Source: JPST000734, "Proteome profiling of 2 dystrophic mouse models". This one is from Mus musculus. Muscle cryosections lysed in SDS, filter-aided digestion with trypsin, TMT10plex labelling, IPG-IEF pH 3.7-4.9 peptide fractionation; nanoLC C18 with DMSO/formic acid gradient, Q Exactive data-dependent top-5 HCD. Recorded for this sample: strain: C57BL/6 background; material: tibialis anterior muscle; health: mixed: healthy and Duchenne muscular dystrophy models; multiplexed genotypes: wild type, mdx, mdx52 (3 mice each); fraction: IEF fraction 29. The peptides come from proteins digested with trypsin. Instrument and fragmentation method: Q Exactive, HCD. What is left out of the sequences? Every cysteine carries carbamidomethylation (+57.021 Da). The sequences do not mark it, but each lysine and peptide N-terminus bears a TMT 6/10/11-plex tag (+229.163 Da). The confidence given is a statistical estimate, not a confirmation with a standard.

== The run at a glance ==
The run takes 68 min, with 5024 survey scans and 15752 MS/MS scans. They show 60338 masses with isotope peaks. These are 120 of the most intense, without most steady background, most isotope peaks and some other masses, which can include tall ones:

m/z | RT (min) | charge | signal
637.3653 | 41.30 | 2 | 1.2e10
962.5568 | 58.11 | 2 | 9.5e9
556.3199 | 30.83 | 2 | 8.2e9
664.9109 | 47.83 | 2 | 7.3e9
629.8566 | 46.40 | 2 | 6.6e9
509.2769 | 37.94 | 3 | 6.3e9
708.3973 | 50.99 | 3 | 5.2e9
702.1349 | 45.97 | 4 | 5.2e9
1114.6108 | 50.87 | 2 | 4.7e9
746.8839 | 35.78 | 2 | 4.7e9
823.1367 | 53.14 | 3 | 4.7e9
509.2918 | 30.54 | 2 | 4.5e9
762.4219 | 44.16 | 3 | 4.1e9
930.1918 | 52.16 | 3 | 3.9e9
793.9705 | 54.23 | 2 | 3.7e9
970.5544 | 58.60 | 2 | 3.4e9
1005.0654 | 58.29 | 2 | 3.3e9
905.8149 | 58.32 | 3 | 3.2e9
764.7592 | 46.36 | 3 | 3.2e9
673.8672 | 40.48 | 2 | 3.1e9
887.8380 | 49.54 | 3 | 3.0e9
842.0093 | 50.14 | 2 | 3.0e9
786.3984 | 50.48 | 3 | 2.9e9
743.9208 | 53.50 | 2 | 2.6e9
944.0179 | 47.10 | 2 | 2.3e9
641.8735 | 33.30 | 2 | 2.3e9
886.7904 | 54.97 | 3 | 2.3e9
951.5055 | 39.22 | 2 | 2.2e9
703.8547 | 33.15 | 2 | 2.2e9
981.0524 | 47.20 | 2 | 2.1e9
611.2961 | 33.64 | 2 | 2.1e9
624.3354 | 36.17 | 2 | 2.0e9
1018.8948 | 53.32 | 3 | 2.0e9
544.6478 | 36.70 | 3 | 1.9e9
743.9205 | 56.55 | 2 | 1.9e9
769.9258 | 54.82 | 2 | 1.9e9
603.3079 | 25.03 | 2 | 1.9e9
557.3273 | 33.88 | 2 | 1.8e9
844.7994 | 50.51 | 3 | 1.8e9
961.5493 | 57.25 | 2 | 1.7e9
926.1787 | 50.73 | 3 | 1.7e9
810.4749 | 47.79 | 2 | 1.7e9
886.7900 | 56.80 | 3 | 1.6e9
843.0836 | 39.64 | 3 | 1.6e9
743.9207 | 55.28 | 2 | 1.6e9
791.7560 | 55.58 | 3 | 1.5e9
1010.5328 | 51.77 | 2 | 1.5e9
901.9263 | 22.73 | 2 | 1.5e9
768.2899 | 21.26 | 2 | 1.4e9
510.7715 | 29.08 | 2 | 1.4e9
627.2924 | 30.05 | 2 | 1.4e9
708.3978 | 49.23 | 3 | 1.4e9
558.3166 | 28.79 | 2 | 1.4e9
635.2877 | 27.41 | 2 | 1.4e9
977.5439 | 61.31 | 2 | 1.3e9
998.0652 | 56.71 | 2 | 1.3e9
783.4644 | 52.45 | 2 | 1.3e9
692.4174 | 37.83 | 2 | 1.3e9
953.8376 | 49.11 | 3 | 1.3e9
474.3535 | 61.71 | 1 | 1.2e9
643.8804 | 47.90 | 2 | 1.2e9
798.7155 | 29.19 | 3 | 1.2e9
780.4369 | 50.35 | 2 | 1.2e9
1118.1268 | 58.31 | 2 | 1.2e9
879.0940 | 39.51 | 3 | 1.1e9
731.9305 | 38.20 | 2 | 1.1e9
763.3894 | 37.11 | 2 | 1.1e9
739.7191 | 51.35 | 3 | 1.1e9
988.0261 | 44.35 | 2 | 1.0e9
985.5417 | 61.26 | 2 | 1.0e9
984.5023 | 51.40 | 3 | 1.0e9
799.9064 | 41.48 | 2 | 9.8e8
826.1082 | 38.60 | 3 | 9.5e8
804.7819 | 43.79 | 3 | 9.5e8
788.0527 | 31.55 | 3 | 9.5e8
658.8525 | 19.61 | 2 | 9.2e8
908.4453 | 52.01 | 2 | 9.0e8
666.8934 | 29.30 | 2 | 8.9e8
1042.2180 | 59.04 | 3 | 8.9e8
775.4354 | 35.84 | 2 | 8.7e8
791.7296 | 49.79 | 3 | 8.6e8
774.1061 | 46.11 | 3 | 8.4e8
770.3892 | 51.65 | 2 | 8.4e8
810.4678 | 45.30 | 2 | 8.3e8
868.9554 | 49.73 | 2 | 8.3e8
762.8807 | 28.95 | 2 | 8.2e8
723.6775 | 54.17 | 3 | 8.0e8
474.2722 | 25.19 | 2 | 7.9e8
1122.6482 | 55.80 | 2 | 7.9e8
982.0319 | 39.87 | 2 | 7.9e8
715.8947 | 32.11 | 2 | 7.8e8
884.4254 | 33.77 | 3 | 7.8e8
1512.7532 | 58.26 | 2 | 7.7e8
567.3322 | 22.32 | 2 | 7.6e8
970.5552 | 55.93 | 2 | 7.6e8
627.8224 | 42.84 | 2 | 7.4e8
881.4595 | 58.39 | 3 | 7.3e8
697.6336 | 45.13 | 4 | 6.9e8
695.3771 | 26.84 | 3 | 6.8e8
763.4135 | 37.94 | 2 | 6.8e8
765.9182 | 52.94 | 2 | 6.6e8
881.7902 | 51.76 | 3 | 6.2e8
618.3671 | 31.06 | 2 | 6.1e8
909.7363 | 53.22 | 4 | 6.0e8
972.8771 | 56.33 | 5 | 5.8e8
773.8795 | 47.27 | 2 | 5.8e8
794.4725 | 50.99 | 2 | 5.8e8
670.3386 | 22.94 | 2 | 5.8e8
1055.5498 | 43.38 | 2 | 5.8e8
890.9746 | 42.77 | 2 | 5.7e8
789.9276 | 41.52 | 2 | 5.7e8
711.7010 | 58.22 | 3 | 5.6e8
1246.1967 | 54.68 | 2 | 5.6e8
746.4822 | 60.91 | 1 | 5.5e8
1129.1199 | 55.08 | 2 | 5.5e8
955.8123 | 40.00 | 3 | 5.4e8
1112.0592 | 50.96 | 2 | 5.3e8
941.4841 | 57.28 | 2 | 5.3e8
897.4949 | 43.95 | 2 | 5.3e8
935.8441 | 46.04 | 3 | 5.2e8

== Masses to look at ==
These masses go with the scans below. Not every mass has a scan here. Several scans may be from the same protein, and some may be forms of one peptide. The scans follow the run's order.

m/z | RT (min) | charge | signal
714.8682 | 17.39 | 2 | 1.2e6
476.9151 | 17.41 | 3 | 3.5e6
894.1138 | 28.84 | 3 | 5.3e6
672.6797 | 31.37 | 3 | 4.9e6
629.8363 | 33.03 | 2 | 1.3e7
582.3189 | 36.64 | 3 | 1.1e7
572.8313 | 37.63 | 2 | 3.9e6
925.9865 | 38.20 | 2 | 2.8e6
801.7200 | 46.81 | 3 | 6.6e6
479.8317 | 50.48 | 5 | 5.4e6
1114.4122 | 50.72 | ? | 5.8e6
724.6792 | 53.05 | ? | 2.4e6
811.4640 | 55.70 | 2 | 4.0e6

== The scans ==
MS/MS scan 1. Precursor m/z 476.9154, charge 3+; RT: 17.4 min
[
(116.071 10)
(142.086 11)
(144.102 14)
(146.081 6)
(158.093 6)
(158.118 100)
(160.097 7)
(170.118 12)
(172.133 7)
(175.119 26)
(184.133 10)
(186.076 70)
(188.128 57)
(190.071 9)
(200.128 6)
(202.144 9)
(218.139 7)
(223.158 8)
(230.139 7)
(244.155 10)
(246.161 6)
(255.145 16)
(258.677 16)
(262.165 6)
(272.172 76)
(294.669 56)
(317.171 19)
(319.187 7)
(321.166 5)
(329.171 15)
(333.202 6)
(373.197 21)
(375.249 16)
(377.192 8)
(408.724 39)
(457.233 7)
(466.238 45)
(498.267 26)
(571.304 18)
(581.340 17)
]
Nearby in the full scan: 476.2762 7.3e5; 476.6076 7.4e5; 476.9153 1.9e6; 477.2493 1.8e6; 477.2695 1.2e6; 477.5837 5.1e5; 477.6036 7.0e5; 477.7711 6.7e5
Proposed sequence: RSDLDDPEPR (confident, 99%)
Fragment annotation:
[
(116.071 10) unassigned
(142.086 11) unassigned
(144.102 14) unassigned
(146.081 6) unassigned
(158.093 6) y1-NH3+
(158.118 100) unassigned
(160.097 7) unassigned
(170.118 12) unassigned
(172.133 7) unassigned
(175.119 26) y1+
(184.133 10) unassigned
(186.076 70) unassigned
(188.128 57) unassigned
(190.071 9) unassigned
(200.128 6) unassigned
(202.144 9) unassigned
(218.139 7) unassigned
(223.158 8) unassigned
(230.139 7) unassigned
(244.155 10) unassigned
(246.161 6) unassigned
(255.145 16) y2-NH3+
(258.677 16) unassigned
(262.165 6) unassigned
(272.172 76) y2+
(294.669 56) b3++
(317.171 19) unassigned
(319.187 7) unassigned
(321.166 5) unassigned
(329.171 15) unassigned
(333.202 6) unassigned
(373.197 21) unassigned
(375.249 16) unassigned
(377.192 8) unassigned
(408.724 39) b5++
(457.233 7) b6-H2O++
(466.238 45) b6++
(498.267 26) y4+
(571.304 18) b3-NH3+
(581.340 17) unassigned
]

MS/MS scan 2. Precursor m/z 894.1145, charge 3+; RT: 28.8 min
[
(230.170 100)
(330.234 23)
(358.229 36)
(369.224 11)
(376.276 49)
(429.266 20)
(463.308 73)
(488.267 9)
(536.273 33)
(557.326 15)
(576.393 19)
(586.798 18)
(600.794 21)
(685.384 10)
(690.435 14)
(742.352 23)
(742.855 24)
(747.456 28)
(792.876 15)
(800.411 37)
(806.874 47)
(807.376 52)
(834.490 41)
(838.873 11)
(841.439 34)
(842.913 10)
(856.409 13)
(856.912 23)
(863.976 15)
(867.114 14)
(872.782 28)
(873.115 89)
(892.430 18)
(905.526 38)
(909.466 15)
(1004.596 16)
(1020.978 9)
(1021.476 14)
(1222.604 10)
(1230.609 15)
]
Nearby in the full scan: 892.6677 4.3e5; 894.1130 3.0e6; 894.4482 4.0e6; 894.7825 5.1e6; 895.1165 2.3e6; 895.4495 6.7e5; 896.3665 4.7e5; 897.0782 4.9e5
Proposed sequence: QAQQDRDEM(+15.99)AEEVASGNLSK (confident, 99%)
Fragment annotation:
[
(230.170 100) whole tag
(330.234 23) a1+
(358.229 36) b1+
(369.224 11) unassigned
(376.276 49) y1+
(429.266 20) b2+
(463.308 73) y2+
(488.267 9) unassigned
(536.273 33) b7++
(557.326 15) b3+
(576.393 19) y3+
(586.798 18) unassigned
(600.794 21) b8++
(685.384 10) b4+
(690.435 14) y4+
(742.352 23) unassigned
(742.855 24) unassigned
(747.456 28) y5+
(792.876 15) unassigned
(800.411 37) b5+
(806.874 47) unassigned
(807.376 52) unassigned
(834.490 41) y6+
(838.873 11) b12++
(841.439 34) unassigned
(842.913 10) unassigned
(856.409 13) unassigned
(856.912 23) unassigned
(863.976 15) unassigned
(867.114 14) unassigned
(872.782 28) parent-CH4SO+++
(873.115 89) unassigned
(892.430 18) unassigned
(905.526 38) y7+
(909.466 15) unassigned
(1004.596 16) y8+
(1020.978 9) unassigned
(1021.476 14) unassigned
(1222.604 10) unassigned
(1230.609 15) unassigned
]

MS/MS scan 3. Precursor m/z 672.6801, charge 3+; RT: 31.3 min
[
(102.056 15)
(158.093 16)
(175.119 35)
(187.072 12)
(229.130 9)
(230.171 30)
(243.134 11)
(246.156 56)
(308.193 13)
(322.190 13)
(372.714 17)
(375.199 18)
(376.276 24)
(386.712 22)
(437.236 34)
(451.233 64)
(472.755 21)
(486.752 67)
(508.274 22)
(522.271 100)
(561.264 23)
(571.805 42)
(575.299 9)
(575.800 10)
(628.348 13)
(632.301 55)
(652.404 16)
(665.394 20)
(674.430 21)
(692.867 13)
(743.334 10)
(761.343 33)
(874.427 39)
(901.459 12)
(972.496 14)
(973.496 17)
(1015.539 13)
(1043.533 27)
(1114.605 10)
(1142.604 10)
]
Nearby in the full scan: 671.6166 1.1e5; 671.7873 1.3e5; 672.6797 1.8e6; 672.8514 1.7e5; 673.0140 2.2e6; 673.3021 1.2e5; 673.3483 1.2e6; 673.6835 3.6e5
Proposed sequence: RQEEEAAVLEAGEEAR (confident, 99%)
Fragment annotation:
[
(102.056 15) immonium E
(158.093 16) y1-NH3+
(175.119 35) y1+
(187.072 12) int GE
(229.130 9) y2-NH3+
(230.171 30) whole tag
(243.134 11) int LE
(246.156 56) y2+
(308.193 13) unassigned
(322.190 13) b3++
(372.714 17) unassigned
(375.199 18) y3+
(376.276 24) unassigned
(386.712 22) b4++
(437.236 34) unassigned
(451.233 64) b5++
(472.755 21) unassigned
(486.752 67) b6++
(508.274 22) unassigned
(522.271 100) b7++
(561.264 23) y5+
(571.805 42) b8++
(575.299 9) unassigned
(575.800 10) unassigned
(628.348 13) b9++
(632.301 55) y6+
(652.404 16) unassigned
(665.394 20) unassigned
(674.430 21) unassigned
(692.867 13) b10++
(743.334 10) y7-H2O+
(761.343 33) y7+
(874.427 39) y8+
(901.459 12) b5+
(972.496 14) b6+
(973.496 17) y9+
(1015.539 13) a7+
(1043.533 27) b7+
(1114.605 10) a8+
(1142.604 10) b8+
]

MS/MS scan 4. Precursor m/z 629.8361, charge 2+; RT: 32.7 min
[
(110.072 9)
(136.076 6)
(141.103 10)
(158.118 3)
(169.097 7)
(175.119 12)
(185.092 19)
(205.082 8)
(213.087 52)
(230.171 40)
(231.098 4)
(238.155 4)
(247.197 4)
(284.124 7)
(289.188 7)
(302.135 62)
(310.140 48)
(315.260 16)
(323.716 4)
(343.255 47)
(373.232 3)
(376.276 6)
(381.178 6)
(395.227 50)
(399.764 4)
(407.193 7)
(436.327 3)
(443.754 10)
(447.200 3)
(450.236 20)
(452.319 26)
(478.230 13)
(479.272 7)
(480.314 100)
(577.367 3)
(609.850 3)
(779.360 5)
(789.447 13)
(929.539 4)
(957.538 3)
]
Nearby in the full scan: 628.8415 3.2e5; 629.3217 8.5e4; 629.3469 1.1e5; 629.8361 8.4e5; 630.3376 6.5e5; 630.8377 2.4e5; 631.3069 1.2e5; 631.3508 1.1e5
Proposed sequence: LHPPDPAPDA (confident, 99%)
Fragment annotation:
[
(110.072 9) immonium H
(136.076 6) unassigned
(141.103 10) int PA-CO
(158.118 3) unassigned
(169.097 7) int PA
(175.119 12) unassigned
(185.092 19) int PD-CO
(205.082 8) y2+
(213.087 52) int PD
(230.171 40) whole tag
(231.098 4) unassigned
(238.155 4) unassigned
(247.197 4) unassigned
(284.124 7) y3-H2O+
(289.188 7) unassigned
(302.135 62) y3+
(310.140 48) int PPD
(315.260 16) a1+
(323.716 4) unassigned
(343.255 47) b1+
(373.232 3) unassigned
(376.276 6) unassigned
(381.178 6) int PDPA
(395.227 50) b5++
(399.764 4) unassigned
(407.193 7) int PPDP
(436.327 3) unassigned
(443.754 10) b6++
(447.200 3) int HPPD
(450.236 20) unassigned
(452.319 26) a2+
(478.230 13) int PPDPA
(479.272 7) b7++
(480.314 100) b2+
(577.367 3) b3+
(609.850 3) unassigned
(779.360 5) y8+
(789.447 13) b5+
(929.539 4) a7+
(957.538 3) b7+
]

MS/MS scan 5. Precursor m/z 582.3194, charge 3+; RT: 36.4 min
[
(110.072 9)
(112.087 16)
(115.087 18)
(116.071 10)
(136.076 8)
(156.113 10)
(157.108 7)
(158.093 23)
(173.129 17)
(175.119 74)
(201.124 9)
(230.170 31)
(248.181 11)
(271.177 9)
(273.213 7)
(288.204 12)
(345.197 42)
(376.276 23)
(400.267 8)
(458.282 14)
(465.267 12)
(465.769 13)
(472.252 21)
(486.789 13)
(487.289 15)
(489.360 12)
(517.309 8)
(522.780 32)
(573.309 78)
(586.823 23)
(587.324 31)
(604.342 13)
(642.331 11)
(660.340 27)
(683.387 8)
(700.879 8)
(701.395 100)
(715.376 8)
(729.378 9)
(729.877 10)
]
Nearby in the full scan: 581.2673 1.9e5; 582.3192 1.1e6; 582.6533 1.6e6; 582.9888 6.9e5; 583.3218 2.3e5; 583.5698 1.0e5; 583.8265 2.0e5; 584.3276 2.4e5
Proposed sequence: DIDSLRDPSTQLR (confident, 99%)
Fragment annotation:
[
(110.072 9) unassigned
(112.087 16) immonium R-NH3
(115.087 18) unassigned
(116.071 10) unassigned
(136.076 8) unassigned
(156.113 10) unassigned
(157.108 7) y1-H2O+
(158.093 23) y1-NH3+
(173.129 17) int SL-CO
(175.119 74) y1+
(201.124 9) int SL
(230.170 31) whole tag
(248.181 11) unassigned
(271.177 9) y2-NH3+
(273.213 7) unassigned
(288.204 12) y2+
(345.197 42) b1+
(376.276 23) unassigned
(400.267 8) unassigned
(458.282 14) b2+
(465.267 12) b6++
(465.769 13) b6++ isotope
(472.252 21) int DSLR
(486.789 13) unassigned
(487.289 15) unassigned
(489.360 12) unassigned
(517.309 8) y4+
(522.780 32) b7++
(573.309 78) b3+
(586.823 23) y10++
(587.324 31) y10++ isotope
(604.342 13) y5+
(642.331 11) b4-H2O+
(660.340 27) b4+
(683.387 8) y6-H2O+
(700.879 8) y12++
(701.395 100) y6+
(715.376 8) unassigned
(729.378 9) b11++
(729.877 10) b11++ isotope
]

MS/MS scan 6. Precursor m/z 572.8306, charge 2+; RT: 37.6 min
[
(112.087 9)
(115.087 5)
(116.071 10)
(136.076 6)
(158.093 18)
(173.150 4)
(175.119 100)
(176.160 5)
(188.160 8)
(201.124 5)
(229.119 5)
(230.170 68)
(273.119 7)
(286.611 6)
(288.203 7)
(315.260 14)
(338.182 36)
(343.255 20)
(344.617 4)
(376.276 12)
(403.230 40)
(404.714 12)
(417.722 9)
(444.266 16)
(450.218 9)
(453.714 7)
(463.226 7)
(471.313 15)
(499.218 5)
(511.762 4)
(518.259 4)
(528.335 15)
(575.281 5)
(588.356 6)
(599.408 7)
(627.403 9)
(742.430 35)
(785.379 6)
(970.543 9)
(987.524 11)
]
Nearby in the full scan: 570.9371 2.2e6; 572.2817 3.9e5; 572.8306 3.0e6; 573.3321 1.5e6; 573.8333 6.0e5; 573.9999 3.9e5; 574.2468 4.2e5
Proposed sequence: LQGVDLDR (confident, 99%)
Fragment annotation:
[
(112.087 9) immonium R-NH3
(115.087 5) unassigned
(116.071 10) unassigned
(136.076 6) unassigned
(158.093 18) y1-NH3+
(173.150 4) unassigned
(175.119 100) y1+
(176.160 5) unassigned
(188.160 8) unassigned
(201.124 5) int DL-CO
(229.119 5) int DL
(230.170 68) whole tag
(273.119 7) y2-NH3+
(286.611 6) unassigned
(288.203 7) unassigned
(315.260 14) a1+
(338.182 36) unassigned
(343.255 20) b1+
(344.617 4) unassigned
(376.276 12) unassigned
(403.230 40) y3+
(404.714 12) unassigned
(417.722 9) unassigned
(444.266 16) unassigned
(450.218 9) unassigned
(453.714 7) unassigned
(463.226 7) unassigned
(471.313 15) b2+
(499.218 5) unassigned
(511.762 4) unassigned
(518.259 4) y4+
(528.335 15) b3+
(575.281 5) unassigned
(588.356 6) unassigned
(599.408 7) a4+
(627.403 9) b4+
(742.430 35) b5+
(785.379 6) y7-NH3+
(970.543 9) b7+
(987.524 11) unassigned
]

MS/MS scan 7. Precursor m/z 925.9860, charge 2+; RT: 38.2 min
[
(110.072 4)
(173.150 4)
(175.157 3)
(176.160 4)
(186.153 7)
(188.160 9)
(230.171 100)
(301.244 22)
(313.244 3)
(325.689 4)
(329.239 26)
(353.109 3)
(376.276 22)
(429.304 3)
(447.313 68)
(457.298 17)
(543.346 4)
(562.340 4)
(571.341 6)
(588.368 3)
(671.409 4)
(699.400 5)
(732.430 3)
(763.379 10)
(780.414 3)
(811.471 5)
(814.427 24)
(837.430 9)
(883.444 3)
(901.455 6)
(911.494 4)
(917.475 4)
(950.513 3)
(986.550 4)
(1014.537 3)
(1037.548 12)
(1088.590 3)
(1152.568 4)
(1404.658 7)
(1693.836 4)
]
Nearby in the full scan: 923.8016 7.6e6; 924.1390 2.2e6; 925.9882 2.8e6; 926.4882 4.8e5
Proposed sequence: VQNQDSLGW(+31.99)DAK (fairly confident, 90%)
Fragment annotation:
[
(110.072 4) unassigned
(173.150 4) unassigned
(175.157 3) unassigned
(176.160 4) unassigned
(186.153 7) unassigned
(188.160 9) unassigned
(230.171 100) whole tag
(301.244 22) a1+
(313.244 3) unassigned
(325.689 4) unassigned
(329.239 26) b1+
(353.109 3) unassigned
(376.276 22) y1+
(429.304 3) a2+
(447.313 68) y2+
(457.298 17) b2+
(543.346 4) a3+
(562.340 4) y3+
(571.341 6) b3+
(588.368 3) unassigned
(671.409 4) a4+
(699.400 5) b4+
(732.430 3) unassigned
(763.379 10) y4-NH3+
(780.414 3) y4+
(811.471 5) unassigned
(814.427 24) b5+
(837.430 9) y5+
(883.444 3) b6-H2O+
(901.455 6) b6+
(911.494 4) unassigned
(917.475 4) parent-NH3++
(950.513 3) y6+
(986.550 4) a7+
(1014.537 3) b7+
(1037.548 12) y7+
(1088.590 3) unassigned
(1152.568 4) y8+
(1404.658 7) b10+
(1693.836 4) unassigned
]

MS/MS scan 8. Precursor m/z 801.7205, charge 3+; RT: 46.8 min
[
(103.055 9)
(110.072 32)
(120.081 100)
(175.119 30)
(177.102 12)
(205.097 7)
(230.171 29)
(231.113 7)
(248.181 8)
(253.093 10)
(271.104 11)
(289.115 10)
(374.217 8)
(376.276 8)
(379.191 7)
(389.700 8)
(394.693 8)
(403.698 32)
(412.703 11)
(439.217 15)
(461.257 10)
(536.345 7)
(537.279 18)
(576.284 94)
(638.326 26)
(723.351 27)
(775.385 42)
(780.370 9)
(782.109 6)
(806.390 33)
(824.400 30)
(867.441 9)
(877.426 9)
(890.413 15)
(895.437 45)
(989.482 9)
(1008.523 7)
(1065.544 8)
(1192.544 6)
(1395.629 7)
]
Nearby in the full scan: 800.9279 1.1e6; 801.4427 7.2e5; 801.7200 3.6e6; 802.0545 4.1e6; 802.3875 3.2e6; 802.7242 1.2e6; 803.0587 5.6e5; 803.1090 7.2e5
Proposed sequence: SGSDFTALGFSDVDHTYAQR (confident, 99%)
Fragment annotation:
[
(103.055 9) unassigned
(110.072 32) immonium H
(120.081 100) immonium F
(175.119 30) y1+
(177.102 12) int GF-CO
(205.097 7) int GF
(230.171 29) whole tag
(231.113 7) unassigned
(248.181 8) unassigned
(253.093 10) int DH
(271.104 11) unassigned
(289.115 10) unassigned
(374.217 8) unassigned
(376.276 8) unassigned
(379.191 7) y6-H2O++
(389.700 8) unassigned
(394.693 8) unassigned
(403.698 32) unassigned
(412.703 11) unassigned
(439.217 15) unassigned
(461.257 10) b3+
(536.345 7) unassigned
(537.279 18) y4+
(576.284 94) b4+
(638.326 26) y5+
(723.351 27) b5+
(775.385 42) y6+
(780.370 9) unassigned
(782.109 6) unassigned
(806.390 33) b6-H2O+
(824.400 30) b6+
(867.441 9) a7+
(877.426 9) b7-H2O+
(890.413 15) y7+
(895.437 45) b7+
(989.482 9) y8+
(1008.523 7) b8+
(1065.544 8) b9+
(1192.544 6) unassigned
(1395.629 7) y12+
]

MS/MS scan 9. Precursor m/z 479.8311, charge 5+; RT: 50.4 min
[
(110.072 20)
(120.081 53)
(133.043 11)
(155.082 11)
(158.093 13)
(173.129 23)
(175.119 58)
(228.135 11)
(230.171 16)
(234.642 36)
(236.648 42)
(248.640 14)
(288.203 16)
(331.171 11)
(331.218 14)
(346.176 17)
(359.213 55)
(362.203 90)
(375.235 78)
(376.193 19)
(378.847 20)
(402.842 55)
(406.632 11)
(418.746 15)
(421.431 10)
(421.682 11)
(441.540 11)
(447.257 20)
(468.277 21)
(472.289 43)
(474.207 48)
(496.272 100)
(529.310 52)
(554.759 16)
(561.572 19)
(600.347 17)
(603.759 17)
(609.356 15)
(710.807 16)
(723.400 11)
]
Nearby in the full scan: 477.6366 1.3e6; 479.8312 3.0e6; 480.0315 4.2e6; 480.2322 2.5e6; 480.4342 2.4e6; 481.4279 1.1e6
Proposed sequence: EHINLGCDVDFDIAGPSIR with a calcium ion in place of two protons (+37.947 Da) (unlocalised) (fairly confident, 90%)
Fragment annotation:
[
(110.072 20) immonium H
(120.081 53) immonium F
(133.043 11) immonium C(cam)
(155.082 11) int GP
(158.093 13) y1-NH3+
(173.129 23) unassigned
(175.119 58) y1+
(228.135 11) y4-NH3++
(230.171 16) whole tag
(234.642 36) unassigned
(236.648 42) y4++
(248.640 14) b2++
(288.203 16) y2+
(331.171 11) unassigned
(331.218 14) a1+
(346.176 17) unassigned
(359.213 55) b1+
(362.203 90) b4++
(375.235 78) y3+
(376.193 19) unassigned
(378.847 20) unassigned
(402.842 55) unassigned
(406.632 11) unassigned
(418.746 15) b5++
(421.431 10) unassigned
(421.682 11) unassigned
(441.540 11) unassigned
(447.257 20) b6++
(468.277 21) a2+
(472.289 43) y4+
(474.207 48) unassigned
(496.272 100) b2+
(529.310 52) y5+
(554.759 16) unassigned
(561.572 19) unassigned
(600.347 17) y6+
(603.759 17) b8++
(609.356 15) b3+
(710.807 16) b10++
(723.400 11) b4+
]

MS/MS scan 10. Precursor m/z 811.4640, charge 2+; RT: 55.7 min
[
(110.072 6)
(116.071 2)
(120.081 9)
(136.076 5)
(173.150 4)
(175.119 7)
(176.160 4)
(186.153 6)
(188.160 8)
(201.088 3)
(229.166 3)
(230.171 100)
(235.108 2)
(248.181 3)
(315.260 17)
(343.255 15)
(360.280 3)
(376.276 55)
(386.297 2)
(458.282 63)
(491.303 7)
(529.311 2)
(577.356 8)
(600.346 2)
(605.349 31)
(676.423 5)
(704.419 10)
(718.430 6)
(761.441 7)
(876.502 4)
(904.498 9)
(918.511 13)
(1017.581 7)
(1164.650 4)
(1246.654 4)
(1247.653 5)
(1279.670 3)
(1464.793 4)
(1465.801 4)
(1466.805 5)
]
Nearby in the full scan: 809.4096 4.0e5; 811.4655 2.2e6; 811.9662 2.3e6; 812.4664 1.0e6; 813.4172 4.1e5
Proposed sequence: IDFVGE(+14.02)LNDK (fairly confident, 90%)
Fragment annotation:
[
(110.072 6) unassigned
(116.071 2) unassigned
(120.081 9) immonium F
(136.076 5) unassigned
(173.150 4) unassigned
(175.119 7) unassigned
(176.160 4) unassigned
(186.153 6) unassigned
(188.160 8) unassigned
(201.088 3) int GE(+14.02)
(229.166 3) unassigned
(230.171 100) whole tag
(235.108 2) unassigned
(248.181 3) unassigned
(315.260 17) a1+
(343.255 15) b1+
(360.280 3) unassigned
(376.276 55) y1+
(386.297 2) unassigned
(458.282 63) b2+
(491.303 7) y2+
(529.311 2) unassigned
(577.356 8) a3+
(600.346 2) unassigned
(605.349 31) b3+
(676.423 5) a4+
(704.419 10) b4+
(718.430 6) y4+
(761.441 7) b5+
(876.502 4) a6+
(904.498 9) b6+
(918.511 13) y6+
(1017.581 7) b7+
(1164.650 4) y8+
(1246.654 4) b9+
(1247.653 5) b9+ isotope
(1279.670 3) y9+
(1464.793 4) unassigned
(1465.801 4) unassigned
(1466.805 5) unassigned
]

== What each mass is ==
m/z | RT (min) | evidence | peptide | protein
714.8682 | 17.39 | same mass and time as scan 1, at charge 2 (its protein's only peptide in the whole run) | RSDLDDPEPR | Eef2k (rests on one peptide)
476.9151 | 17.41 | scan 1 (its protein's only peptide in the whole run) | RSDLDDPEPR | Eef2k (rests on one peptide)
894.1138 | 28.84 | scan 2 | QAQQDRDEM(+15.99)AEEVASGNLSK | Myh14
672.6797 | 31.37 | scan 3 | RQEEEAAVLEAGEEAR | Myh14
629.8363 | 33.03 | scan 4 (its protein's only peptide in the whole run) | LHPPDPAPDA | Mrpl10 (rests on one peptide)
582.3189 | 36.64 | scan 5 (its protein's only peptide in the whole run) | DIDSLRDPSTQLR | Igf2r (rests on one peptide)
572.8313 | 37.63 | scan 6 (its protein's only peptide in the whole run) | LQGVDLDR | Rad50 (rests on one peptide)
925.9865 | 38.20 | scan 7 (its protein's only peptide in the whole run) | VQNQDSLGW(+31.99)DAK | Abcb7 (rests on one peptide)
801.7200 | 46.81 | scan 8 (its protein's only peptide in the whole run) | SGSDFTALGFSDVDHTYAQR | Mkln1 (rests on one peptide)
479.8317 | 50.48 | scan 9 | EHINLGCDVDFDIAGPSIR with a calcium ion in place of two protons (+37.947 Da) (unlocalised) | Vdac1
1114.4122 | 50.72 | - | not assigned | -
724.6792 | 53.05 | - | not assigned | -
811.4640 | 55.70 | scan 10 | IDFVGE(+14.02)LNDK | Npepps

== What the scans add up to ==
- Scans 2 and 3: 2 peptides of Myosin-14 (Myh14, Q6URW6). These scans cover residues 1400-1415 and 1726-1745 of its 2000 residues.